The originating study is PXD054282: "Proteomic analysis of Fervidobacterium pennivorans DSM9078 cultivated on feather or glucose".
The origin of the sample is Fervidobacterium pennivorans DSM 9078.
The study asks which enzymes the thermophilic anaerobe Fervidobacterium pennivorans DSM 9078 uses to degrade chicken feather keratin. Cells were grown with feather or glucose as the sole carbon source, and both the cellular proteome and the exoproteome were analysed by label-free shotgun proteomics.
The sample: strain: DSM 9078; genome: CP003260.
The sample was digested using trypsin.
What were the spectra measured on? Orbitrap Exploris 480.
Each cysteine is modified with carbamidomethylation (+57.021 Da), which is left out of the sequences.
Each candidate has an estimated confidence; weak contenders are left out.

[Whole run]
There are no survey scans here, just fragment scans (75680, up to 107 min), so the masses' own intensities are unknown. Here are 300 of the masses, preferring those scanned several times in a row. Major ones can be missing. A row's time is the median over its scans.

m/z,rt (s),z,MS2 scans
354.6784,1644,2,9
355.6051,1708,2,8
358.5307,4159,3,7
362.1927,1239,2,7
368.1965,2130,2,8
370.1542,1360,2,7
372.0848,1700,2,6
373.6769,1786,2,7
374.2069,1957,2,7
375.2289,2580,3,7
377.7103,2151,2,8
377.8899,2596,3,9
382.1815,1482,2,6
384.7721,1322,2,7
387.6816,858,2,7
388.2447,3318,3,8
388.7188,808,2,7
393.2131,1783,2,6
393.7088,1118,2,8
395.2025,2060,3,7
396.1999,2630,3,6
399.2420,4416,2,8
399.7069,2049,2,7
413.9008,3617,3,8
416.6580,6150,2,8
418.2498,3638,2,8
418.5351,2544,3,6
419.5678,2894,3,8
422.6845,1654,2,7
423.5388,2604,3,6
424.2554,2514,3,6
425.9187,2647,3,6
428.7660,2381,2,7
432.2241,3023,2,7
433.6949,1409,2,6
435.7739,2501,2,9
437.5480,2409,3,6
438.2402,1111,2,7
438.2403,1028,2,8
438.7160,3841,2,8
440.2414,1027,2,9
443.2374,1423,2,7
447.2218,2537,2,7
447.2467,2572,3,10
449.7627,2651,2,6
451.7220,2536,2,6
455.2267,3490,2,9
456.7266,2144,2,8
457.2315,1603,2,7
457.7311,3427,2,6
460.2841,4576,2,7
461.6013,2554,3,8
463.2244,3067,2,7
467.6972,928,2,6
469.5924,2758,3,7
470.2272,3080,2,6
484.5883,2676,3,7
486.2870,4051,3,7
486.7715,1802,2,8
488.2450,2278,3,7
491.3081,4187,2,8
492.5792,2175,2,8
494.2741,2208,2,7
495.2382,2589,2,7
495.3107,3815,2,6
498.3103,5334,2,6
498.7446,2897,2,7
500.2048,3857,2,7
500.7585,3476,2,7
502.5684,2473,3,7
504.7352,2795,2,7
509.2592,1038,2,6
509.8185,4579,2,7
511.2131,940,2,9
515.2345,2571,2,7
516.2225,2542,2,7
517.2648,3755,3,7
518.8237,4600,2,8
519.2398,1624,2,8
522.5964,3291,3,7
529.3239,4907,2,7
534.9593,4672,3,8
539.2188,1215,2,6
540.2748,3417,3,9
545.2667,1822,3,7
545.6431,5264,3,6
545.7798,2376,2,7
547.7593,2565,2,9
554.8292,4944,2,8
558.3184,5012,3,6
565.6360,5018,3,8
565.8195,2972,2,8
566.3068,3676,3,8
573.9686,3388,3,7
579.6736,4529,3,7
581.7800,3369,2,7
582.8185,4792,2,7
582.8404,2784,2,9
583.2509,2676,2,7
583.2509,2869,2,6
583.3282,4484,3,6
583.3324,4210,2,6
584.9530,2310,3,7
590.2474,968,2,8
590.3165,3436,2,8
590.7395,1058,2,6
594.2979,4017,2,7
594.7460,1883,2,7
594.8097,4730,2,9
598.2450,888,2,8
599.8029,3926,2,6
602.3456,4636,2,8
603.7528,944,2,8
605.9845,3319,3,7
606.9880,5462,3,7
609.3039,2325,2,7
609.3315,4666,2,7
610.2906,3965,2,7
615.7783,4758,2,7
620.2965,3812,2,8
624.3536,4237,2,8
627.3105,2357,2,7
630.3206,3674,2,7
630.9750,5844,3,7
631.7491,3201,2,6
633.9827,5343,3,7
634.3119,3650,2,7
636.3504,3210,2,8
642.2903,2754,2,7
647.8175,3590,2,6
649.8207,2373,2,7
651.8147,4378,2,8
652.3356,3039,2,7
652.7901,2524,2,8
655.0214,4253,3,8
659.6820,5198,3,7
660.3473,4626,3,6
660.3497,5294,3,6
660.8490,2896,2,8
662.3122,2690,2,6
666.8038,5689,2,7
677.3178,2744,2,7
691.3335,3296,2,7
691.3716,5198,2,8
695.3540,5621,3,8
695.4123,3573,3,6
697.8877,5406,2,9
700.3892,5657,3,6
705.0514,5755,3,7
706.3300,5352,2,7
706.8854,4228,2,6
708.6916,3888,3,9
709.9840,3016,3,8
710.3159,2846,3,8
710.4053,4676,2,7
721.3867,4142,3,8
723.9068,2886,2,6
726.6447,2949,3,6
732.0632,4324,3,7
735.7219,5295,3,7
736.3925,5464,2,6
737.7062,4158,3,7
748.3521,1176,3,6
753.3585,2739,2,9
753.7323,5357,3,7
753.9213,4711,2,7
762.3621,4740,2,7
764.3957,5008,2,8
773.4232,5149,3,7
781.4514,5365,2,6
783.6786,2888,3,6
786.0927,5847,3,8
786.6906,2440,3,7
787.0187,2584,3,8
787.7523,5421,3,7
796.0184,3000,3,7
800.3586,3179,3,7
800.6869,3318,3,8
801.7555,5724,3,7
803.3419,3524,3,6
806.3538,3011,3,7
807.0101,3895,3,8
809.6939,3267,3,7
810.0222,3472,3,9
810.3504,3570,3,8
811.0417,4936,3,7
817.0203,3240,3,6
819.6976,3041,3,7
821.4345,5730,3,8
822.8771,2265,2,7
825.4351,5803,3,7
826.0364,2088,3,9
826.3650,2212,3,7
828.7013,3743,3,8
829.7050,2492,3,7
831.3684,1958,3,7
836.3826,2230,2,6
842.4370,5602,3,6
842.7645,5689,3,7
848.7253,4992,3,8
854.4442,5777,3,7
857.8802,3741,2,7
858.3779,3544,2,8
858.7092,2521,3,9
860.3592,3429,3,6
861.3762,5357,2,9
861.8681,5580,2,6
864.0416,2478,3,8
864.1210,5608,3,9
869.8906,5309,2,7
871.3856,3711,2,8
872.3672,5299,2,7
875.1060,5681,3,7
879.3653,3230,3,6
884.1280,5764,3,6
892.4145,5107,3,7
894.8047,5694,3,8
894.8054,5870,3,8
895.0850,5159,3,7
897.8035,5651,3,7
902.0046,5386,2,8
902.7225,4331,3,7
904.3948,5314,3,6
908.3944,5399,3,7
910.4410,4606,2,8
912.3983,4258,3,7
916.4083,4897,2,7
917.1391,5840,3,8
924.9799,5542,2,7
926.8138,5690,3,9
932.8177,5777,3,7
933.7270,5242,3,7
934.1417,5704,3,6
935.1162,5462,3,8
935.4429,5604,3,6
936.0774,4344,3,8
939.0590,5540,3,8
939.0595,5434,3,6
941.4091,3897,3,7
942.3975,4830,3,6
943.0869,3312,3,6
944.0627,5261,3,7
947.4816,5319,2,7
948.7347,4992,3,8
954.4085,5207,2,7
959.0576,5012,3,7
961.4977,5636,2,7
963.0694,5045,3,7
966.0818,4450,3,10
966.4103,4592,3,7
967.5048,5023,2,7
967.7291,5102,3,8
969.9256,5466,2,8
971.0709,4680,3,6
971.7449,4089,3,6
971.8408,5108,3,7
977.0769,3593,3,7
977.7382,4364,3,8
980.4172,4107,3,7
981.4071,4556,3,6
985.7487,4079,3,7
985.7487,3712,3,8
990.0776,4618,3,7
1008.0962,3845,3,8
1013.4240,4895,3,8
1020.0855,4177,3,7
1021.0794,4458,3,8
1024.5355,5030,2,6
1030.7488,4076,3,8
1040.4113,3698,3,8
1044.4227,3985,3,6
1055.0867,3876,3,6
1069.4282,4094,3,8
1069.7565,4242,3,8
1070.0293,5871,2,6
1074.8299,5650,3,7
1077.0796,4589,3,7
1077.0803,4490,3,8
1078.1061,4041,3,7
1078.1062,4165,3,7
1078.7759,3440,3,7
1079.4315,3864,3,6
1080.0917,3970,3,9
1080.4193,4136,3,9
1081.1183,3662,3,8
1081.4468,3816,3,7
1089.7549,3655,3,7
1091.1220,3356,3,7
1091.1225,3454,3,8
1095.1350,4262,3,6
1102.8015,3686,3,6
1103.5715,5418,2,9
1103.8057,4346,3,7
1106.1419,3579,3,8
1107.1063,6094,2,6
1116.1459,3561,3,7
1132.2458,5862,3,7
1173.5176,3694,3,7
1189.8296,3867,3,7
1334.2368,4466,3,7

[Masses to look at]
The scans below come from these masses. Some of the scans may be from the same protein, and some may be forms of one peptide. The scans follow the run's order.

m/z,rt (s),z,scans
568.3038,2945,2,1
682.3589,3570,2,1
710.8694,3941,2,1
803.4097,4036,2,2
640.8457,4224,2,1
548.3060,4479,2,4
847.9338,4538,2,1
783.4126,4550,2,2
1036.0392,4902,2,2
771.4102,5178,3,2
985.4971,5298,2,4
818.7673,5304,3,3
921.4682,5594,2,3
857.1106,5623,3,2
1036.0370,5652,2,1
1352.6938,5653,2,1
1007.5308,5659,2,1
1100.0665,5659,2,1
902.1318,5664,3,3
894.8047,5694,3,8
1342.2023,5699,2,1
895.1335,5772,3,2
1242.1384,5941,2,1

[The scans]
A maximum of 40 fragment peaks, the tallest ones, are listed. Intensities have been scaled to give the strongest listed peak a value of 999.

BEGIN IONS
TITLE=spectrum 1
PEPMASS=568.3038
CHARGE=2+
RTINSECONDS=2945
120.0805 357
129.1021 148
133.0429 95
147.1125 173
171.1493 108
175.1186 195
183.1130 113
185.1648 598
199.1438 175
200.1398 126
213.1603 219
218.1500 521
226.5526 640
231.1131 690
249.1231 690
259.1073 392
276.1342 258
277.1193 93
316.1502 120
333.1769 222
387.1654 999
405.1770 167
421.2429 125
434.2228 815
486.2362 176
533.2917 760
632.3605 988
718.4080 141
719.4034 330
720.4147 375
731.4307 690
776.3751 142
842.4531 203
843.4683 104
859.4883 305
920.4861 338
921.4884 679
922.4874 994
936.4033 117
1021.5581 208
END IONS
Peaks accounted for: y1 147.11, y2 218.15, y3 333.18, y4 434.22, y5 533.29, y6 632.36, y7 731.43, y8 859.49, b2 277.12, b3 405.18, y1-H2O 129.10, y2-H2O 200.14, y3-NH3 316.15, y8-H2O²⁺ 421.24, b2-H2O 259.11, b3-H2O 387.17, b4-H2O 486.24, a2 249.12, VV-CO internal 171.15, VV internal 199.14, FQ internal 276.13, immonium F 120.08
Call: EFQVVVTDAK (99%)
Source protein: Fervidolysin (fls, Q93LQ6)

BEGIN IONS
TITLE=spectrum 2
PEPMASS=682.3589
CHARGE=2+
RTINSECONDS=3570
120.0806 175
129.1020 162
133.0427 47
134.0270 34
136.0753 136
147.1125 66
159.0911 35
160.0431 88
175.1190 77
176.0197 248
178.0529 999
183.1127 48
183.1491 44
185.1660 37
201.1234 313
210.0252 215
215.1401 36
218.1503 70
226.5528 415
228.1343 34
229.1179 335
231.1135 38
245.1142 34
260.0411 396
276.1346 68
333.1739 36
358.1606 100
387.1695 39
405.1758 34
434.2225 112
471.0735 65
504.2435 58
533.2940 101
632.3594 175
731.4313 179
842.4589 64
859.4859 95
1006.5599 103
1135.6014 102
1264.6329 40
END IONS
Against scan 1, this peptide measures about 228.11 Da heavier. Shared peaks include that scan's y1, y2, y3, y4, y5, y6, y7 and y8.
Peaks accounted for: y1 147.11, y2 218.15, y3 333.17, y4 434.22, y5 533.29, y6 632.36, y7 731.43, y8 859.49, y9 1006.56, y10 1135.60, y11 1264.63, b2 229.12, b3 358.16, y1-H2O 129.10, y8-NH3 842.46, a2 201.12, EFQ internal 405.18, EFQV internal 504.24, immonium F 120.08
Call: VEEFQVVVTDAK (99%)
Source protein: Fervidolysin (fls, Q93LQ6)

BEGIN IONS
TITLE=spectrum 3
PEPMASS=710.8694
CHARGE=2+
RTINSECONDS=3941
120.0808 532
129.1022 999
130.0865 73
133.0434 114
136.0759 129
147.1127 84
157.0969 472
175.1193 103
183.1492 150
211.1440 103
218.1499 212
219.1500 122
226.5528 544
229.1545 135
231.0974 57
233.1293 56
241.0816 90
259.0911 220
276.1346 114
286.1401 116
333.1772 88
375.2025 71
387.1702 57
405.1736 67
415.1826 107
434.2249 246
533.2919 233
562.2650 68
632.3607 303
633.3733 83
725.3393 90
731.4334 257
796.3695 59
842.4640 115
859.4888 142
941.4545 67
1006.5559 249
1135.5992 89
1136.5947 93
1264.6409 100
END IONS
Compared with scan 2, the neutral mass is about 57.02 Da heavier. Recurring here: scan 2's y4, y5, y6, y7, y8, y9, y10 and y11. Moved by the same mass: that scan's b2 to 286.14 (b3 here), b3 to 415.18 (b4 here).
Peaks accounted for: y1 147.11, y2 218.15, y3 333.18, y4 434.22, y5 533.29, y6 632.36, y7 731.43, y8 859.49, y9 1006.56, y10 1135.60, y11 1264.64, b2 157.10, b3 286.14, b4 415.18, y1-NH3 130.09, y8-NH3 842.46, a2 129.10, EE-CO internal 231.10, EE-H2O internal 241.08, EE internal 259.09, FQ internal 276.13, FQV internal 375.20, EFQ internal 405.17, immonium F 120.08, y10 M+1 1136.59
Call: GVEEFQVVVTDAK (99%)
Source protein: Fervidolysin (fls, Q93LQ6)

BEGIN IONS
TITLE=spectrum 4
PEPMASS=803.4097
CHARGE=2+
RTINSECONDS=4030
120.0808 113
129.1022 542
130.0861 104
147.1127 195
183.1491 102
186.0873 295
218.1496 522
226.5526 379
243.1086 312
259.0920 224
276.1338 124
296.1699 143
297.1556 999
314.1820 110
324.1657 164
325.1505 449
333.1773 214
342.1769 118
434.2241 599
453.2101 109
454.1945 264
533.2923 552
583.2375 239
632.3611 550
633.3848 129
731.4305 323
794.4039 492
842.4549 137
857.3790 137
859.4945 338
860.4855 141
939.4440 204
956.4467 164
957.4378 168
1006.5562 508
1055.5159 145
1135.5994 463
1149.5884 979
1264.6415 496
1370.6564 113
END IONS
Compared with scan 3, this peptide measures about 185.08 Da heavier. Shared peaks include scan 3's y4, y5, y6, y7, y8, y9, y10 and y11. Shifted by that mass: that scan's b2 to 342.18 (b4 here).
Peaks accounted for: y1 147.11, y2 218.15, y3 333.18, y4 434.22, y5 533.29, y6 632.36, y7 731.43, y8 859.49, y9 1006.56, y10 1135.60, y11 1264.64, b2 186.09, b3 243.11, b4 342.18, y1-H2O 129.10, y1-NH3 130.09, y8-NH3 842.45, b4-H2O 324.17, b4-NH3 325.15, b5-H2O 453.21, b5-NH3 454.19, b6-NH3 583.24, b8-H2O 857.38, b9-H2O 956.45, b9-NH3 957.44, b10-H2O 1055.52, b13-H2O 1370.66, a4 314.18, precursor-H2O²⁺ 794.40, EE internal 259.09, FQ internal 276.13, immonium F 120.08
Call: QGGVEEFQVVVTDAK (99%)
Source protein: Fervidolysin (fls, Q93LQ6)

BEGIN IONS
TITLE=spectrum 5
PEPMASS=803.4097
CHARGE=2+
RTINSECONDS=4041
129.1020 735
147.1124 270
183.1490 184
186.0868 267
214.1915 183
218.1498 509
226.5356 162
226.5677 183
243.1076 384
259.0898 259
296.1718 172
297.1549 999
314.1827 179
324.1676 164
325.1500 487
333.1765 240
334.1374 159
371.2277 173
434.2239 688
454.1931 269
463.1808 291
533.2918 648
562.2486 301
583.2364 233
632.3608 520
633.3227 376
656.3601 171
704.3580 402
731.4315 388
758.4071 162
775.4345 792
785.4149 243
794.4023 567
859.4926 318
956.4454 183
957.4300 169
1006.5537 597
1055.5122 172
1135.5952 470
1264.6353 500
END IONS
The same precursor as scan 4 and at about the same time. The peaks in common include scan 4's y4, y5, y6, y7, y8, y9, y10 and y11.
Peaks accounted for: y1 147.11, y2 218.15, y3 333.18, y4 434.22, y5 533.29, y6 632.36, y7 731.43, y8 859.49, y9 1006.55, y10 1135.60, y11 1264.64, b2 186.09, b3 243.11, y1-H2O 129.10, b4-H2O 324.17, b4-NH3 325.15, b5-NH3 454.19, b6-NH3 583.24, b9-H2O 956.45, b9-NH3 957.43, b10-H2O 1055.51, precursor-H2O²⁺ 794.40, EE internal 259.09
Call: QGGVEEFQVVVTDAK (99%)
Source protein: Fervidolysin (fls, Q93LQ6)

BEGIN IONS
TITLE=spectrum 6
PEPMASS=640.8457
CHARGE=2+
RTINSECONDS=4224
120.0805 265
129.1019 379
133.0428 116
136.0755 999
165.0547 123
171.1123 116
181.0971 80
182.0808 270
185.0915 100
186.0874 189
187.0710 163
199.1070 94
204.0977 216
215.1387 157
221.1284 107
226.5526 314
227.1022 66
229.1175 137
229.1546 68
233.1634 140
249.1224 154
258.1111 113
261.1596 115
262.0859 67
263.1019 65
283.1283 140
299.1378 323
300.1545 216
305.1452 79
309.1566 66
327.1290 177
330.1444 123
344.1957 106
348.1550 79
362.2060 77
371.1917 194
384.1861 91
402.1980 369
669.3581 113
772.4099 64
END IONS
Peaks accounted for: y2 204.10, y3 305.15, y4 402.20, b2 229.12, b3 300.15, b4 371.19, b7 669.36, y2-H2O 186.09, y2-NH3 187.07, y4-H2O 384.19
Call: LDAALQGPLPTQG (99%)
Source protein: Fervidolysin (fls, Q93LQ6)

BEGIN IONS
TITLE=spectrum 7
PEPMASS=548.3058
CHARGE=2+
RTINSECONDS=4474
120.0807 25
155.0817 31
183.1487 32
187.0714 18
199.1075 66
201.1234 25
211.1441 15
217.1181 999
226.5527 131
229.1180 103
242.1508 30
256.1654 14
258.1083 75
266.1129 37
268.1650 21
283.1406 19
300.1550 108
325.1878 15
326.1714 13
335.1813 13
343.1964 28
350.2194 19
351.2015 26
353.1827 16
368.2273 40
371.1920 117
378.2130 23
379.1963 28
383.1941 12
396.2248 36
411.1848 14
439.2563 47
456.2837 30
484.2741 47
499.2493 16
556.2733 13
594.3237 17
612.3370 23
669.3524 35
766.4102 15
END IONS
Against scan 6, the neutral mass is about 185.08 Da lighter. Recurring here: scan 6's b2, b3, b4 and b7. Shifted by that mass: scan 6's y4 to 217.12 (y2 here).
Peaks accounted for: y2 217.12, b2 229.12, b3 300.16, b4 371.19, b5 484.27, b6 612.34, b7 669.35, b8 766.41, y2-H2O 199.11, b4-H2O 353.18, b6-H2O 594.32, a2 201.12, a4 343.20, a5 456.28, GP internal 155.08, PL-CO internal 183.15, DA internal 187.07, PL internal 211.14, LQ internal 242.15, AAL internal 256.17, DAA internal 258.11, GPL internal 268.17, QGP internal 283.14, LQGP internal 396.22
Call: LDAALQGPLPT (99%)
Source protein: Fervidolysin (fls, Q93LQ6)

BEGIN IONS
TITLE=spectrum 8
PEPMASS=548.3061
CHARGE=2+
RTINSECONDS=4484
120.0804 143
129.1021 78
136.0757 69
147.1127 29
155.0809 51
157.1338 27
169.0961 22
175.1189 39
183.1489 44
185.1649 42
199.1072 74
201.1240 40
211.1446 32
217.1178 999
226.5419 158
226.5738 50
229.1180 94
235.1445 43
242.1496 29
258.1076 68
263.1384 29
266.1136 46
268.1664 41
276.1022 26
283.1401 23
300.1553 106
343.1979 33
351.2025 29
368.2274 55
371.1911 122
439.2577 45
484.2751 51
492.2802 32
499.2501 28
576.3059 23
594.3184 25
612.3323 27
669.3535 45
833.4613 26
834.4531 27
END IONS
Same precursor as scan 7 and at about the same time. Recurring here: that scan's b2, b3, b4, b5, b6, b7 and y2.
Peaks accounted for: y2 217.12, b2 229.12, b3 300.16, b4 371.19, b5 484.28, b6 612.33, b7 669.35, y2-H2O 199.11, b6-H2O 594.32, a2 201.12, a4 343.20, GP internal 155.08, PL-CO internal 183.15, PL internal 211.14, LQ internal 242.15, DAA internal 258.11, GPL internal 268.17, QGP internal 283.14
Call: LDAALQGPLPT (99%)
Source protein: Fervidolysin (fls, Q93LQ6)

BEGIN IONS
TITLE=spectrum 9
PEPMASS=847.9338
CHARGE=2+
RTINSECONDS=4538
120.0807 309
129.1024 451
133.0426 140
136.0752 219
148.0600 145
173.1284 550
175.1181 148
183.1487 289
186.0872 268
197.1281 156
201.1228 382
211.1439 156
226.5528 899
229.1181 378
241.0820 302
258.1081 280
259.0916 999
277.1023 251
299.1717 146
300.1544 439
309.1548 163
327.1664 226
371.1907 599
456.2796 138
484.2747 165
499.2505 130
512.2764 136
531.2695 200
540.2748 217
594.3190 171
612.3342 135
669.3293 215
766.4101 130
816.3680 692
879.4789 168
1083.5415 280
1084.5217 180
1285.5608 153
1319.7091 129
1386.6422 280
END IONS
Compared with scan 6, the neutral mass is about 414.18 Da heavier. Shared peaks include scan 6's b2, b3 and b4. Moved by the same mass: that scan's y4 to 816.37 (y8 here).
Peaks accounted for: y1 148.06, y2 277.10, y8 816.37, y11 1083.54, b2 229.12, b3 300.15, b4 371.19, b5 484.27, b6 612.33, b8 766.41, b9 879.48, b14 1319.71, y2-H2O 259.09, b6-H2O 594.32, a2 201.12, a5 456.28, PL-CO internal 183.15, QG internal 186.09, PL internal 211.14, DAA internal 258.11, LQG internal 299.17, PTQ-H2O internal 309.15, PTQ internal 327.17, PTQGGV internal 540.27
Call: LDAALQGPLPTQGGVEE (99%)
Source protein: Fervidolysin (fls, Q93LQ6)

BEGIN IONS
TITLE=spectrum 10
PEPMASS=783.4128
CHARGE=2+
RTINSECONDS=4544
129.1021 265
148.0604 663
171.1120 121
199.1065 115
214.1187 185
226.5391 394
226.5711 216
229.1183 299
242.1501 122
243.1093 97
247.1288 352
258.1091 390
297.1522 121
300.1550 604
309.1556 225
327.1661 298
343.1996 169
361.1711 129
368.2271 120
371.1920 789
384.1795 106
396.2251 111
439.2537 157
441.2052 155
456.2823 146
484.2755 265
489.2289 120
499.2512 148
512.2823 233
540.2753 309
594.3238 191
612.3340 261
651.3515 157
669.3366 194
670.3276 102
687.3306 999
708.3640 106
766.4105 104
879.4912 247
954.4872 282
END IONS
Relative to scan 9, the neutral mass is about 129.04 Da lighter. Recurring here: scan 9's b2, b3, b4, b5, b6, b8, b9 and y1. Moved by the same mass: scan 9's y8 to 687.33 (y7 here), y11 to 954.49 (y10 here).
Peaks accounted for: y1 148.06, y2 247.13, y4 361.17, y5 489.23, y7 687.33, y10 954.49, b2 229.12, b3 300.16, b4 371.19, b5 484.28, b6 612.33, b8 766.41, b9 879.49, b6-H2O 594.32, b7-H2O 651.35, a4 343.20, a5 456.28, PT-CO internal 171.11, PT internal 199.11, GGV internal 214.12, LQ internal 242.15, QGG internal 243.11, DAA internal 258.11, PTQ-H2O internal 309.16, PTQ internal 327.17, LQGP internal 396.23, PTQGG internal 441.21, PTQGGV internal 540.28
Call: LDAALQGPLPTQGGVE (99%)
Source protein: Fervidolysin (fls, Q93LQ6)

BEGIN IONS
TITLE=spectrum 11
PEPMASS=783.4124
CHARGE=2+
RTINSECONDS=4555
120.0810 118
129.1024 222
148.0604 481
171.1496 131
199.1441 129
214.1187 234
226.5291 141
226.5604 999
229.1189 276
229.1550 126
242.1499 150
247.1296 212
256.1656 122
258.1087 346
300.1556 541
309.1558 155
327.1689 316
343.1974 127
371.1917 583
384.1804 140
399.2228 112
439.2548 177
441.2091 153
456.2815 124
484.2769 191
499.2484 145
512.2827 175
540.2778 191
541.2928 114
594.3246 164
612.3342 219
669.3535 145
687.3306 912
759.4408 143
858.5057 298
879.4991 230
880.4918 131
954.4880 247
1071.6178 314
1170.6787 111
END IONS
The same precursor as scan 10 and at about the same time. Shared peaks include that scan's b4, b5, b6, b9, y1, y2, y7 and y10.
Peaks accounted for: y1 148.06, y2 247.13, y7 687.33, y10 954.49, b2 229.12, b3 300.16, b4 371.19, b5 484.28, b6 612.33, b7 669.35, b9 879.50, b6-H2O 594.32, a4 343.20, a5 456.28, GGV internal 214.12, LQ internal 242.15, AAL internal 256.17, DAA internal 258.11, PTQ-H2O internal 309.16, PTQ internal 327.17, PTQGG internal 441.21, PTQGGV internal 540.28
Call: LDAALQGPLPTQGGVE (99%)
Source protein: Fervidolysin (fls, Q93LQ6)

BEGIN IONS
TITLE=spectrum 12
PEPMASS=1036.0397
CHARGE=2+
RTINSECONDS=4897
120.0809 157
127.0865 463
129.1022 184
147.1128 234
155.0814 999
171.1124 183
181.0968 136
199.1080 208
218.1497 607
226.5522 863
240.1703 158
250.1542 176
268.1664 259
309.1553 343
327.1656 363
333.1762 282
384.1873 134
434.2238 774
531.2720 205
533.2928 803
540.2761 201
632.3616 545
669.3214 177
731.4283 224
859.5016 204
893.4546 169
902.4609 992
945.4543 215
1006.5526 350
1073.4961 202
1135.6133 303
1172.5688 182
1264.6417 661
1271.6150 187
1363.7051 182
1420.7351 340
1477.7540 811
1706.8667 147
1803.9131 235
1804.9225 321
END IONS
Compared with scan 4, the neutral mass is about 465.26 Da heavier. Shared peaks include scan 4's y2, y3, y4, y5, y6, y7, y9 and y11.
Peaks accounted for: y1 147.11, y2 218.15, y3 333.18, y4 434.22, y5 533.29, y6 632.36, y7 731.43, y9 1006.55, y11 1264.64, y12 1363.71, y13 1420.74, y14 1477.75, y16 1706.87, y17 1803.91, y17²⁺ 902.46, b2 155.08, b3 268.17, y1-H2O 129.10, y17-H2O²⁺ 893.45, b3-H2O 250.15, a2 127.09, a3 240.17, PT-CO internal 171.11, PT-H2O internal 181.10, PT internal 199.11, PTQ-H2O internal 309.16, PTQ internal 327.17, PTQG internal 384.19, PTQGGV internal 540.28, immonium F 120.08, y17 M+1 1804.92
Call: GPLPTQGGVEEFQVVVTDAK (99%)
Source protein: Fervidolysin (fls, Q93LQ6)

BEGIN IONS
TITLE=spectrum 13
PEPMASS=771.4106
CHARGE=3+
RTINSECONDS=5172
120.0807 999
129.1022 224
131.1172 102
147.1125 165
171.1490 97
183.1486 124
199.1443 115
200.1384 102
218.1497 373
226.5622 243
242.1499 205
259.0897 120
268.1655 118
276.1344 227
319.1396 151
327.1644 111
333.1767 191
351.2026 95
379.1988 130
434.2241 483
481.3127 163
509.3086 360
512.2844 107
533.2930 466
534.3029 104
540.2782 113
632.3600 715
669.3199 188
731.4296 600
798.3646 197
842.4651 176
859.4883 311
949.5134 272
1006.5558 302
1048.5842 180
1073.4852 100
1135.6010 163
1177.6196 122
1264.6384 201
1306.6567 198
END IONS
Against scan 12, the neutral mass is about 241.15 Da heavier. Recurring here: scan 12's y2, y3, y4, y5, y6, y7, y9 and y11. Moved by the same mass: scan 12's b3 to 509.31 (b5 here).
Peaks accounted for: y1 147.11, y2 218.15, y3 333.18, y4 434.22, y5 533.29, y6 632.36, y7 731.43, y8 859.49, y9 1006.56, y10 1135.60, y11 1264.64, b2 242.15, b5 509.31, b10 949.51, b11 1048.58, b12 1177.62, b13 1306.66, y1-H2O 129.10, y2-H2O 200.14, y8-NH3 842.47, b4-NH3 379.20, a5 481.31, VV-CO internal 171.15, VV internal 199.14, GPL internal 268.17, FQ internal 276.13, PTQ internal 327.16, PTQGGV internal 540.28, immonium F 120.08
Call: LQGPLPTQGGVEEFQVVVTDAK (99%)
Source protein: Fervidolysin (fls, Q93LQ6)

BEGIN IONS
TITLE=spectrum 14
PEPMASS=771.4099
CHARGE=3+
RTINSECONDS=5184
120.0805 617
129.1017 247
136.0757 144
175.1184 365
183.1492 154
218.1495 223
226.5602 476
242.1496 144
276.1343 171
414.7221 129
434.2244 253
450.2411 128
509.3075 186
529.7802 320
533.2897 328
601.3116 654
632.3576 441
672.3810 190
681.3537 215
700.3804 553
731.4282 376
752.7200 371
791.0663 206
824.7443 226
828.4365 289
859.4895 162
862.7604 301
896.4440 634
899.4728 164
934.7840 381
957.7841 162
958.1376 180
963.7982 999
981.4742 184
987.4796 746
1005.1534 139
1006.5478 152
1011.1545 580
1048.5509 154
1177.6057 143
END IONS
The same precursor as scan 13 and at about the same time. Recurring here: that scan's b12, y2, y4, y5, y6, y7, y8 and y9.
Peaks accounted for: y2 218.15, y4 434.22, y5 533.29, y6 632.36, y7 731.43, y8 859.49, y9 1006.55, b2 242.15, b5 509.31, b12 1177.61, y1-H2O 129.10, immonium F 120.08
Call: LQGPLPTQGGVEEFQVVVTDAK (90%)
Source protein: Fervidolysin (fls, Q93LQ6)

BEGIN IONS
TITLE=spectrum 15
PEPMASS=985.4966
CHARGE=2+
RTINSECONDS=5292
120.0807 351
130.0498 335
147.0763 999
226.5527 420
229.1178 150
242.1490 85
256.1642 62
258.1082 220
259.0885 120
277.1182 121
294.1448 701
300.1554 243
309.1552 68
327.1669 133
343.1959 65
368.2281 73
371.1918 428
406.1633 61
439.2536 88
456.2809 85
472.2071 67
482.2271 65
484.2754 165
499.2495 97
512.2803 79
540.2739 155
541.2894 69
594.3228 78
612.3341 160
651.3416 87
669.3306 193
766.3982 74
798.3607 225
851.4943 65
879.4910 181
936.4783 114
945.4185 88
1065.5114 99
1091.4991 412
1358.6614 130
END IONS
Relative to scan 9, this peptide measures about 275.13 Da heavier. Shared peaks include scan 9's b2, b3, b4, b5, b6 and b9. Shifted by that mass: that scan's y8 to 1091.50 (y10 here), y11 to 1358.66 (y13 here).
Peaks accounted for: y1 147.08, y2 294.14, y10 1091.50, y13 1358.66, b2 229.12, b3 300.16, b4 371.19, b5 484.28, b6 612.33, b9 879.49, y1-NH3 130.05, y2-NH3 277.12, y3-NH3 406.16, b6-H2O 594.32, b7-H2O 651.34, a4 343.20, a5 456.28, a9 851.49, LQ internal 242.15, AAL internal 256.16, DAA internal 258.11, PTQ-H2O internal 309.16, PTQ internal 327.17, PTQGGV internal 540.27, immonium F 120.08
Call: LDAALQGPLPTQGGVEEFQ (99%)
Source protein: Fervidolysin (fls, Q93LQ6)

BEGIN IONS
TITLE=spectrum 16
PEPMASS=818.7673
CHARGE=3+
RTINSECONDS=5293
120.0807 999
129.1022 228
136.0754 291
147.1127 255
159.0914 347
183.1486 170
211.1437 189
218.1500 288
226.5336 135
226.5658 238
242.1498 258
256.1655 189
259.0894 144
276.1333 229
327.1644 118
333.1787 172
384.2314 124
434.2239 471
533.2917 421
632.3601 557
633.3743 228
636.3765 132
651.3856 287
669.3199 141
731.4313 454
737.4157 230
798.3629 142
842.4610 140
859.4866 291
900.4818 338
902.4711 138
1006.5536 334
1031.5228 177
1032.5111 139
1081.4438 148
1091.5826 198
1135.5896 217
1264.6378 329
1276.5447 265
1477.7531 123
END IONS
Relative to scan 13, the neutral mass is about 142.07 Da heavier. The peaks in common include scan 13's y4, y5, y6, y7, y8, y9, y10 and y11. Shifted by that mass: that scan's b5 to 651.39 (b7 here), b10 to 1091.58 (b12 here).
Peaks accounted for: y1 147.11, y2 218.15, y3 333.18, y4 434.22, y5 533.29, y6 632.36, y7 731.43, y8 859.49, y9 1006.55, y10 1135.59, y11 1264.64, y14 1477.75, b3 256.17, b7 651.39, b12 1091.58, y1-H2O 129.10, y8-NH3 842.46, b7-H2O 633.37, PL-CO internal 183.15, PL internal 211.14, LQ internal 242.15, FQ internal 276.13, PTQ internal 327.16, immonium F 120.08
Call: AALQGPLPTQGGVEEFQVVVTDAK (99%)
Source protein: Fervidolysin (fls, Q93LQ6)

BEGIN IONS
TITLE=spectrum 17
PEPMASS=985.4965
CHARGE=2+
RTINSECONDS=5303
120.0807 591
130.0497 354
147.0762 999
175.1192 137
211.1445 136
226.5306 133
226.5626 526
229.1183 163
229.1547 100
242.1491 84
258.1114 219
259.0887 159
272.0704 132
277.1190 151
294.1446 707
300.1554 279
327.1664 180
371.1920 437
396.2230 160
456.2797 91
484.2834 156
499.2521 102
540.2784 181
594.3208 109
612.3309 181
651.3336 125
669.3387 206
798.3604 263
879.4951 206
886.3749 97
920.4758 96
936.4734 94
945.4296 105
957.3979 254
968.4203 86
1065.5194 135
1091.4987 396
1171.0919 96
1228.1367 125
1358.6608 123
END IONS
The same precursor as scan 15 and at about the same time. Recurring here: that scan's b3, b4, b6, b9, y1, y2, y10 and y13.
Peaks accounted for: y1 147.08, y2 294.14, y10 1091.50, y13 1358.66, b2 229.12, b3 300.16, b4 371.19, b6 612.33, b9 879.50, y1-NH3 130.05, y2-NH3 277.12, b6-H2O 594.32, PL internal 211.14, LQ internal 242.15, PTQ internal 327.17, LQGP internal 396.22, PTQGGV internal 540.28, immonium F 120.08
Call: LDAALQGPLPTQGGVEEFQ (90%)
Source protein: Fervidolysin (fls, Q93LQ6)

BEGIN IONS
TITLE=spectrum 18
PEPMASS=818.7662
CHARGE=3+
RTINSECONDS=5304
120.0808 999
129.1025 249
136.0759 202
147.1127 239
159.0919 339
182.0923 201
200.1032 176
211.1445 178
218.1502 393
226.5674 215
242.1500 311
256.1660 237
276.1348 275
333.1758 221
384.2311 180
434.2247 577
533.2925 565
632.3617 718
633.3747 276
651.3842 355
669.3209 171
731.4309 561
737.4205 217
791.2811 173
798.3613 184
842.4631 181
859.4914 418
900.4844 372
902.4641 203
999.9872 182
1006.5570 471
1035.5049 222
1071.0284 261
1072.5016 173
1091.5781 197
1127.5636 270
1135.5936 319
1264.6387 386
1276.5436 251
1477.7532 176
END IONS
The same precursor as scan 16 and at about the same time. The peaks in common include scan 16's y5, y6, y7, y8, y9, y10, y11 and y14.
Peaks accounted for: y1 147.11, y2 218.15, y3 333.18, y4 434.22, y5 533.29, y6 632.36, y7 731.43, y8 859.49, y9 1006.56, y10 1135.59, y11 1264.64, y14 1477.75, y17²⁺ 902.46, b3 256.17, b7 651.38, b12 1091.58, y1-H2O 129.10, y8-NH3 842.46, b7-H2O 633.37, PL internal 211.14, LQ internal 242.15, FQ internal 276.13, immonium F 120.08
Call: AALQGPLPTQGGVEEFQVVVTDAK (99%)
Source protein: Fervidolysin (fls, Q93LQ6)

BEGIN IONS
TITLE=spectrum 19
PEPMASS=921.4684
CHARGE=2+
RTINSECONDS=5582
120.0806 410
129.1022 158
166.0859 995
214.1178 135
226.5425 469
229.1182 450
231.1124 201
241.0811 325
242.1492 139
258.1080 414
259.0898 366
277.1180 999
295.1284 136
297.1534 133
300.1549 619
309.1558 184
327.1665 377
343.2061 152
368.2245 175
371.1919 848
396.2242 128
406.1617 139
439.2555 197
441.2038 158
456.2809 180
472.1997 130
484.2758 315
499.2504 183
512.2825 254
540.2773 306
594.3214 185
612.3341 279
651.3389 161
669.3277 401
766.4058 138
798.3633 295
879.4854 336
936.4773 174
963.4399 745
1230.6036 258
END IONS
Relative to scan 17, the neutral mass is about 128.06 Da lighter. Recurring here: scan 17's b2, b3, b4, b6 and b9. Moved by the same mass: scan 17's y2 to 166.09 (y1 here), y10 to 963.44 (y9 here), y13 to 1230.60 (y12 here).
Peaks accounted for: y1 166.09, y2 295.13, y9 963.44, y12 1230.60, b2 229.12, b3 300.15, b4 371.19, b5 484.28, b6 612.33, b8 766.41, b9 879.49, y2-H2O 277.12, y3-H2O 406.16, b6-H2O 594.32, b7-H2O 651.34, a5 456.28, GGV internal 214.12, EE-H2O internal 241.08, LQ internal 242.15, DAA internal 258.11, EE internal 259.09, PTQ-H2O internal 309.16, PTQ internal 327.17, LQGP internal 396.22, PTQGGV internal 540.28, immonium F 120.08
Call: LDAALQGPLPTQGGVEEF (99%)
Source protein: Fervidolysin (fls, Q93LQ6)

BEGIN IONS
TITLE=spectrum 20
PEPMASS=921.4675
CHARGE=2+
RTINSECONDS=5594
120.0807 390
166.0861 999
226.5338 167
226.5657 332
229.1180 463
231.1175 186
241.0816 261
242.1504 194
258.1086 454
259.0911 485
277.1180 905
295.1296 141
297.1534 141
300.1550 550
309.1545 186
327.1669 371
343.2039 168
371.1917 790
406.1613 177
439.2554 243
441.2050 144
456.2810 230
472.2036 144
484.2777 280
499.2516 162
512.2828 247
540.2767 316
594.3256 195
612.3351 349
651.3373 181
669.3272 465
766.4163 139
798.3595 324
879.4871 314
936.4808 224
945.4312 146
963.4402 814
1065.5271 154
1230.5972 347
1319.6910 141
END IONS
Same precursor as scan 19 and at about the same time. Recurring here: scan 19's b4, b5, b6, b9, y1, y2, y9 and y12.
Peaks accounted for: y1 166.09, y2 295.13, y9 963.44, y12 1230.60, b2 229.12, b3 300.16, b4 371.19, b5 484.28, b6 612.34, b9 879.49, b14 1319.69, y2-H2O 277.12, y3-H2O 406.16, y9-H2O 945.43, b6-H2O 594.33, a5 456.28, EE-H2O internal 241.08, LQ internal 242.15, DAA internal 258.11, EE internal 259.09, PTQ-H2O internal 309.15, PTQ internal 327.17, PTQGGV internal 540.28, immonium F 120.08
Call: LDAALQGPLPTQGGVEEF (99%)
Source protein: Fervidolysin (fls, Q93LQ6)

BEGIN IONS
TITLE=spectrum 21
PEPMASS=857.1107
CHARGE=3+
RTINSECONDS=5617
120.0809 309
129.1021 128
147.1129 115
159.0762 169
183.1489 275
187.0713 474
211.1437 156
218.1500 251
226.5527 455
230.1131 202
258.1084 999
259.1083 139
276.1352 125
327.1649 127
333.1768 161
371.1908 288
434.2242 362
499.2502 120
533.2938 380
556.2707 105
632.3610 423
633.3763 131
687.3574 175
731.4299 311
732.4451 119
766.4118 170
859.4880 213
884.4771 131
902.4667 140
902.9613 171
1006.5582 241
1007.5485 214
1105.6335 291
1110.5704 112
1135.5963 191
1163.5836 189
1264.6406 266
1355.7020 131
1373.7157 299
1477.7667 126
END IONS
Against scan 16, this peptide measures about 115.03 Da heavier. Shared peaks include that scan's y4, y5, y6, y7, y8, y9, y10 and y11. Shifted by that mass: that scan's b3 to 371.19 (b4 here), b7 to 766.41 (b8 here).
Peaks accounted for: y1 147.11, y2 218.15, y3 333.18, y4 434.22, y5 533.29, y6 632.36, y7 731.43, y8 859.49, y9 1006.56, y10 1135.60, y11 1264.64, y17²⁺ 902.47, b2 187.07, b3 258.11, b4 371.19, b5 499.25, b6 556.27, b8 766.41, y1-H2O 129.10, a2 159.08, a3 230.11, PL-CO internal 183.15, PL internal 211.14, FQ internal 276.14, PTQ internal 327.16, immonium F 120.08, y17²⁺ M+1 902.96
Call: DAALQGPLPTQGGVEEFQVVVTDAK (99%)
Source protein: Fervidolysin (fls, Q93LQ6)

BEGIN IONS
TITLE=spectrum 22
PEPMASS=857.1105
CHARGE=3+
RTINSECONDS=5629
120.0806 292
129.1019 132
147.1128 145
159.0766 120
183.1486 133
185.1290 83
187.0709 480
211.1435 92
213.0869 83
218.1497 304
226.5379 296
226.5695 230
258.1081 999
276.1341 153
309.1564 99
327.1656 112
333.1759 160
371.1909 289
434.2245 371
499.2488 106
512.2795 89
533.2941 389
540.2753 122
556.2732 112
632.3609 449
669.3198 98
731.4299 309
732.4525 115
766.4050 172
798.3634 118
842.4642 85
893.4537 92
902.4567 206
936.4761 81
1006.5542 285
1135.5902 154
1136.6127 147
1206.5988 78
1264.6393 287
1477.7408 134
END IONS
The same precursor as scan 21 and at about the same time. Shared peaks include that scan's y4, y5, y6, y7, y9, y10, y11 and y17²⁺.
Peaks accounted for: y1 147.11, y2 218.15, y3 333.18, y4 434.22, y5 533.29, y6 632.36, y7 731.43, y9 1006.55, y10 1135.59, y11 1264.64, y14 1477.74, y17²⁺ 902.46, b2 187.07, b3 258.11, b4 371.19, b5 499.25, b6 556.27, b8 766.41, b13 1206.60, y1-H2O 129.10, y8-NH3 842.46, y17-H2O²⁺ 893.45, a2 159.08, PL-CO internal 183.15, AL internal 185.13, PL internal 211.14, FQ internal 276.13, PTQ-H2O internal 309.16, PTQ internal 327.17, PTQGGV internal 540.28, immonium F 120.08
Call: DAALQGPLPTQGGVEEFQVVVTDAK (99%)
Source protein: Fervidolysin (fls, Q93LQ6)

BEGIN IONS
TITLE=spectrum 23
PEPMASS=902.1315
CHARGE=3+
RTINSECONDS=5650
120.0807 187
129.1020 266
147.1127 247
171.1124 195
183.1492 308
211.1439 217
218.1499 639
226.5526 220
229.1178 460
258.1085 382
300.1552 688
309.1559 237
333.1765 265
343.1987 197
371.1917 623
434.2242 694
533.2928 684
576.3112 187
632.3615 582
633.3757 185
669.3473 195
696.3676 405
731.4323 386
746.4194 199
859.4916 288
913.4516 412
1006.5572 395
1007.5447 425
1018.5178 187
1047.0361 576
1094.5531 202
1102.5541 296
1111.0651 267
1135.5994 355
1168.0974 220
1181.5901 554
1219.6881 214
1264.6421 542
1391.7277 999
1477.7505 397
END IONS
Peaks accounted for: none made
Call: no confident match

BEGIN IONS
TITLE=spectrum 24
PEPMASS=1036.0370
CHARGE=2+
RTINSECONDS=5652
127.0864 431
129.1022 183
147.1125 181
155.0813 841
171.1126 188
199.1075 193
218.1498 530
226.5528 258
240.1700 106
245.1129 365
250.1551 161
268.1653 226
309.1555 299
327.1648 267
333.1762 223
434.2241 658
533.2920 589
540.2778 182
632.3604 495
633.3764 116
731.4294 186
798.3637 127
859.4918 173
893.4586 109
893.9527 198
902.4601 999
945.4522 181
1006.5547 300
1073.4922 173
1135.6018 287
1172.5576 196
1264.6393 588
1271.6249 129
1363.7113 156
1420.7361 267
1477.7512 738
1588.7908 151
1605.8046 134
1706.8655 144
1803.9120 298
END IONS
Same precursor as scan 12, but 13 min later. Shared peaks include that scan's y9, y11, y12, y13, y14, y16, y17 and y17²⁺.
Peaks accounted for: y1 147.11, y2 218.15, y3 333.18, y4 434.22, y5 533.29, y6 632.36, y7 731.43, y8 859.49, y9 1006.55, y10 1135.60, y11 1264.64, y12 1363.71, y13 1420.74, y14 1477.75, y15 1605.80, y16 1706.87, y17 1803.91, y17²⁺ 902.46, b2 155.08, b3 268.17, y1-H2O 129.10, y15-NH3 1588.79, y17-H2O²⁺ 893.46, y17-NH3²⁺ 893.95, b3-H2O 250.16, a2 127.09, a3 240.17, PT-CO internal 171.11, PT internal 199.11, PTQ-H2O internal 309.16, PTQ internal 327.16, PTQGGV internal 540.28
Call: GPLPTQGGVEEFQVVVTDAK (99%)
Source protein: Fervidolysin (fls, Q93LQ6)

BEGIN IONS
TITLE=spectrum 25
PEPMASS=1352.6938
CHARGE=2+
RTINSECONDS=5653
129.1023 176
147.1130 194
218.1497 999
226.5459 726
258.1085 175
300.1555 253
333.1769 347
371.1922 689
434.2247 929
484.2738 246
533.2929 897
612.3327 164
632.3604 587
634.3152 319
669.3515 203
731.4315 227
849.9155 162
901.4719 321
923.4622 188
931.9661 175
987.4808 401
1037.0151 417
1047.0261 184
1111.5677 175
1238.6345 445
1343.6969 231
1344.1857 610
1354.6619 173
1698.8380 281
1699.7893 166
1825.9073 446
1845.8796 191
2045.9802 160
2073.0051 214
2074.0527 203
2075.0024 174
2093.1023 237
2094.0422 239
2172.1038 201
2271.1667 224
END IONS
Compared with scan 21, the neutral mass is about 135.06 Da heavier. Recurring here: that scan's y1, y2, y3, y4, y5, y6 and y7.
Peaks accounted for: y1 147.11, y2 218.15, y3 333.18, y4 434.22, y5 533.29, y6 632.36, y7 731.43, y17 1825.91, y20²⁺ 1047.03, y24²⁺ 1238.63, b3 300.16, b4 371.19, b5 484.27, b6 612.33, b7 669.35, b17 1698.84, b18 1845.88, b20 2073.01, b21 2172.10, b22 2271.17, y1-H2O 129.10, precursor-H2O²⁺ 1343.70, precursor-NH3²⁺ 1344.19, DAA internal 258.11
Call: LDAALQGPLPTQGGVEEFQVVVTDAK + a sodium ion in place of a proton (+21.982 Da) (site open) (90%)
Source protein: Fervidolysin (fls, Q93LQ6)

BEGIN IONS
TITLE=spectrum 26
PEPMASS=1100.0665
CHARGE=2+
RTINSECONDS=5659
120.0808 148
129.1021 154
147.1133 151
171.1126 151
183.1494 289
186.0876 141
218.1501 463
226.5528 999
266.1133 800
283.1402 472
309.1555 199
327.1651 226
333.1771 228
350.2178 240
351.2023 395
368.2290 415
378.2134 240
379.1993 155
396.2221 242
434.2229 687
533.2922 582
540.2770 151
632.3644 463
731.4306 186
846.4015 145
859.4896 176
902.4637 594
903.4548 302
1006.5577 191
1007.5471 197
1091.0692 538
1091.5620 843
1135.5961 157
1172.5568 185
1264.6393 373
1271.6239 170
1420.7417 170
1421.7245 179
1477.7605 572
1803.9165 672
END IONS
Relative to scan 14, this peptide measures about 113.09 Da lighter. Shared peaks include that scan's y2, y4, y5, y6, y7, y8 and y9. Moved by the same mass: that scan's b5 to 396.22 (b4 here).
Peaks accounted for: y1 147.11, y2 218.15, y3 333.18, y4 434.22, y5 533.29, y6 632.36, y7 731.43, y8 859.49, y9 1006.56, y10 1135.60, y11 1264.64, y13 1420.74, y14 1477.76, y17 1803.92, y17²⁺ 902.46, b2 186.09, b3 283.14, b4 396.22, y1-H2O 129.10, b3-NH3 266.11, b4-H2O 378.21, b4-NH3 379.20, a4 368.23, precursor-H2O²⁺ 1091.07, precursor-NH3²⁺ 1091.56, PTQ-H2O internal 309.16, PTQ internal 327.17, PTQGGV internal 540.28, immonium F 120.08
Call: QGPLPTQGGVEEFQVVVTDAK (99%)
Source protein: Fervidolysin (fls, Q93LQ6)

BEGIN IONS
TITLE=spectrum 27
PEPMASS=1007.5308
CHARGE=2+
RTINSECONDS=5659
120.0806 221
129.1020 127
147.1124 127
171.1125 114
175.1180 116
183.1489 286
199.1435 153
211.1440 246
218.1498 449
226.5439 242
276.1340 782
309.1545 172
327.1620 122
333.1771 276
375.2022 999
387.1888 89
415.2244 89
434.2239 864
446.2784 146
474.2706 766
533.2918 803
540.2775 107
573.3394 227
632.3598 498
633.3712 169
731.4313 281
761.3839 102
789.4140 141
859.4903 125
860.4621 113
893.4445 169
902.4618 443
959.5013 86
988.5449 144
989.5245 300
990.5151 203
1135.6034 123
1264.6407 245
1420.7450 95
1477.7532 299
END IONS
Relative to scan 24, the neutral mass is about 57.01 Da lighter. The peaks in common include that scan's y6, y7, y8, y10, y11, y13, y14 and y17²⁺.
Peaks accounted for: y1 147.11, y2 218.15, y3 333.18, y4 434.22, y5 533.29, y6 632.36, y7 731.43, y8 859.49, y10 1135.60, y11 1264.64, y13 1420.75, y14 1477.75, y17²⁺ 902.46, b2 211.14, y1-H2O 129.10, y9-H2O 988.54, y9-NH3 989.52, y17-H2O²⁺ 893.44, a2 183.15, VV internal 199.14, FQ internal 276.13, FQV internal 375.20, VTDA internal 387.19, FQVV internal 474.27, PTQGGV internal 540.28, immonium F 120.08
Call: PLPTQGGVEEFQVVVTDAK (99%)
Source protein: Fervidolysin (fls, Q93LQ6)

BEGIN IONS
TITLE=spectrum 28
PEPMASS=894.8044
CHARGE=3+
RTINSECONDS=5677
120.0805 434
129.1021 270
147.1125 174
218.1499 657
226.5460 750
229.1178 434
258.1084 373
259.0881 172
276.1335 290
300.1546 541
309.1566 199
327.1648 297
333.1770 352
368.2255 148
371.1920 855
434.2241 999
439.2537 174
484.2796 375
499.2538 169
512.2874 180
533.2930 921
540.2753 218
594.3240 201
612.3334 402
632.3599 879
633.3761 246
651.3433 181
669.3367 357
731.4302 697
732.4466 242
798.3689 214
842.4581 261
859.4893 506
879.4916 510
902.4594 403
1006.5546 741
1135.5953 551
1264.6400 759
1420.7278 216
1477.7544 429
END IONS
Relative to scan 25, the neutral mass is about 21.98 Da lighter. Recurring here: that scan's b6, y1, y2, y3, y4, y5, y6 and y7.
Peaks accounted for: y1 147.11, y2 218.15, y3 333.18, y4 434.22, y5 533.29, y6 632.36, y7 731.43, y8 859.49, y9 1006.55, y10 1135.60, y11 1264.64, y13 1420.73, y14 1477.75, y17²⁺ 902.46, b2 229.12, b3 300.15, b4 371.19, b5 484.28, b6 612.33, b9 879.49, y1-H2O 129.10, y8-NH3 842.46, b6-H2O 594.32, b7-H2O 651.34, DAA internal 258.11, FQ internal 276.13, PTQ-H2O internal 309.16, PTQ internal 327.16, PTQGGV internal 540.28, immonium F 120.08
Call: LDAALQGPLPTQGGVEEFQVVVTDAK (99%)
Source protein: Fervidolysin (fls, Q93LQ6)

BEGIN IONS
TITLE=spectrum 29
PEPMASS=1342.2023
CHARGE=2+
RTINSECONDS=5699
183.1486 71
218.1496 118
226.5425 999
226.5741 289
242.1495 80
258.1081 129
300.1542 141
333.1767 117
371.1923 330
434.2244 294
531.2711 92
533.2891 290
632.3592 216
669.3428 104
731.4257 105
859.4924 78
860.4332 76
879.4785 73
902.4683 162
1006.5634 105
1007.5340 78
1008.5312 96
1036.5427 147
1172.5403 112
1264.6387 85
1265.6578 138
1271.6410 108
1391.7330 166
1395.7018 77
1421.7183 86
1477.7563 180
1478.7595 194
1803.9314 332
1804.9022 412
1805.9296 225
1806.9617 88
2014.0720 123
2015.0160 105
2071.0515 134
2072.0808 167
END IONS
Peaks accounted for: y2 218.15, y3 333.18, y4 434.22, y5 533.29, y6 632.36, y7 731.43, y8 859.49, y9 1006.56, y11 1264.64, y14 1477.76, y17 1803.93, y17²⁺ 902.47, y19 2014.07, y19²⁺ 1007.53, y20 2071.05, b3 300.15, b4 371.19, b9 879.48, b18-H2O 1805.93, LQ internal 242.15, DAA internal 258.11, y14 M+1 1478.76
Call: LDAALQGPLPTQGGVEEFQVVVTDAK isolated at M+1 (99%)
Source protein: Fervidolysin (fls, Q93LQ6)

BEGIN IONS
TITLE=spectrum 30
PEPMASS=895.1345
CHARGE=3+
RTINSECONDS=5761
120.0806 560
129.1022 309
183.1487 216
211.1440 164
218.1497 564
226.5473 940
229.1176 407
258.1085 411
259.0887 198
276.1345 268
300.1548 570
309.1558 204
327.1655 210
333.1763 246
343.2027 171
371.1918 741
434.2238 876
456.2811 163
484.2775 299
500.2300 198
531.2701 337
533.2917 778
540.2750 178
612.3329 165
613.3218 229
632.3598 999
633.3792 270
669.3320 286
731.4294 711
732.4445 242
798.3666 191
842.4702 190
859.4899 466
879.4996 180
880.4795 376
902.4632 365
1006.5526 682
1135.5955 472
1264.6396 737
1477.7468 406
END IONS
Compared with scan 28, the neutral mass is about 0.99 Da heavier. Recurring here: that scan's y6, y7, y8, y9, y10, y11, y14 and y17²⁺. Shifted by that mass: that scan's b6 to 613.32, b9 to 880.48.
Peaks accounted for: y2 218.15, y3 333.18, y4 434.22, y5 533.29, y6 632.36, y7 731.43, y8 859.49, y9 1006.55, y10 1135.60, y11 1264.64, y14 1477.75, y17²⁺ 902.46, b2 229.12, b3 300.15, b4 371.19, b5 484.28, b6 613.32, b9 880.48, y1-H2O 129.10, a5 456.28, PL-CO internal 183.15, PL internal 211.14, DAA internal 258.11, FQ internal 276.13, PTQ-H2O internal 309.16, PTQ internal 327.17, PTQGGV internal 540.28, immonium F 120.08
Call: LDAALQ(deam)GPLPTQGGVEEFQVVVTDAK (50%) or LDAALQGPLPTQGGVEEFQVVVTDAK isolated at M+1 (40%)
The 1 Da shift has two readings: isotope or deamidation.
Source protein: Fervidolysin (fls, Q93LQ6)

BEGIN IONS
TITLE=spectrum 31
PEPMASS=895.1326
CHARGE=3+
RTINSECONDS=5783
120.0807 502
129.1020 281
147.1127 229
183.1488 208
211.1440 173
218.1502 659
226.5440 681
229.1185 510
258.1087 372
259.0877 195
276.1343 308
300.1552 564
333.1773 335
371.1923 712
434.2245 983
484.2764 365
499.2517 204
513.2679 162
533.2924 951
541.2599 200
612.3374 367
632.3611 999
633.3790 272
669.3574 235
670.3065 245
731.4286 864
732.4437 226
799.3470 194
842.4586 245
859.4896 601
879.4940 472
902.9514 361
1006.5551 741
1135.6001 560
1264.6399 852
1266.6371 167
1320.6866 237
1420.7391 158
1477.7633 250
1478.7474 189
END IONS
Against scan 28, this peptide measures about 0.98 Da heavier. Shared peaks include scan 28's y6, y7, y8, y9, y10, y11, y13 and y14. Moved by the same mass, divided by the ion's charge: scan 28's y17²⁺ to 902.95.
Peaks accounted for: y1 147.11, y2 218.15, y3 333.18, y4 434.22, y5 533.29, y6 632.36, y7 731.43, y8 859.49, y9 1006.56, y10 1135.60, y11 1264.64, y13 1420.74, y14 1477.76, y17²⁺ 902.95, b2 229.12, b3 300.16, b4 371.19, b5 484.28, b6 612.34, b7 669.36, b9 879.49, b14 1320.69, y1-H2O 129.10, y8-NH3 842.46, PL-CO internal 183.15, PL internal 211.14, DAA internal 258.11, FQ internal 276.13, PTQ(deam)GGV internal 541.26, immonium F 120.08
Call: LDAALQGPLPTQ(deam)GGVEEFQVVVTDAK (90%)
Source protein: Fervidolysin (fls, Q93LQ6)

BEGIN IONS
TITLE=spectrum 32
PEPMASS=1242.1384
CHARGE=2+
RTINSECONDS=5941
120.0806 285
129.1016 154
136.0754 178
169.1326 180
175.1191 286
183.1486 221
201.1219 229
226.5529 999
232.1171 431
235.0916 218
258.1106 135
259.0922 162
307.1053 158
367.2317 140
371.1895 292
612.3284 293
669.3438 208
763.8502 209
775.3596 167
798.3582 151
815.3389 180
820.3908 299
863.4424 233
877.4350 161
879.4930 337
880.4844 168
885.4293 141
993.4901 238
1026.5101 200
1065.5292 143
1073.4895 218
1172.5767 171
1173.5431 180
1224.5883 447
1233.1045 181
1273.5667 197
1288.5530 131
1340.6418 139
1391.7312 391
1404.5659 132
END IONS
Against scan 28, the neutral mass is about 199.13 Da lighter. Shared peaks include scan 28's b4, b6 and b9. Moved by the same mass: scan 28's y4 to 235.09 (y2 here), y11 to 1065.53 (y9 here).
Peaks accounted for: y2 235.09, y9 1065.53, b4 371.19, b6 612.33, b7 669.34, b9 879.49, a2 201.12, precursor-H2O²⁺ 1233.10, immonium F 120.08
Call: LDAALQGPLPTQGGVEEFQVVVTD (55%)
Source protein: Fervidolysin (fls, Q93LQ6), if the peptide is right

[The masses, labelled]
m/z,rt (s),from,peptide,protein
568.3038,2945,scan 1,EFQVVVTDAK,fls
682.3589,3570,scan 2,VEEFQVVVTDAK,fls
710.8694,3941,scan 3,GVEEFQVVVTDAK,fls
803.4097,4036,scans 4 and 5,QGGVEEFQVVVTDAK,fls
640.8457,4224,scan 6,LDAALQGPLPTQG,fls
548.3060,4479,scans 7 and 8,LDAALQGPLPT,fls
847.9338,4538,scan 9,LDAALQGPLPTQGGVEE,fls
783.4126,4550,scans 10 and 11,LDAALQGPLPTQGGVE,fls
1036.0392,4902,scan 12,GPLPTQGGVEEFQVVVTDAK,fls
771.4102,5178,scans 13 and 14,LQGPLPTQGGVEEFQVVVTDAK,fls
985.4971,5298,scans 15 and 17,LDAALQGPLPTQGGVEEFQ,fls
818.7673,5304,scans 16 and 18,AALQGPLPTQGGVEEFQVVVTDAK,fls
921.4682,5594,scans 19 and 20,LDAALQGPLPTQGGVEEF,fls
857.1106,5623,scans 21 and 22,DAALQGPLPTQGGVEEFQVVVTDAK,fls
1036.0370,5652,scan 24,GPLPTQGGVEEFQVVVTDAK,fls
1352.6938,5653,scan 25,LDAALQGPLPTQGGVEEFQVVVTDAK with a sodium ion in place of a proton (+21.982 Da); the site is not settled,fls
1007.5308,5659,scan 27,PLPTQGGVEEFQVVVTDAK,fls
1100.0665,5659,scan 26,QGPLPTQGGVEEFQVVVTDAK,fls
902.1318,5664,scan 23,unlabelled,-
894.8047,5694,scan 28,LDAALQGPLPTQGGVEEFQVVVTDAK,fls
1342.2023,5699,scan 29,LDAALQGPLPTQGGVEEFQVVVTDAK isolated at M+1,fls
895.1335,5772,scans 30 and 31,LDAALQGPLPTQ(deam)GGVEEFQVVVTDAK,fls
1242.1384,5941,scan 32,LDAALQGPLPTQGGVEEFQVVVTD (uncertain),"fls, if the peptide is right"

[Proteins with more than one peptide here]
- Scans 1, 2, 3, 4, 5, 6, 7, 8, 9, 10, 11, 12, 13, 14, 15, 16, 17, 18, 19, 20, 21, 22, 24, 25, 26, 27, 28, 29, 30 and 31: 17 peptides of Fervidolysin (fls, Q93LQ6). These scans cover residues 461-486 of its 699 residues. Scan 32 may belong here too.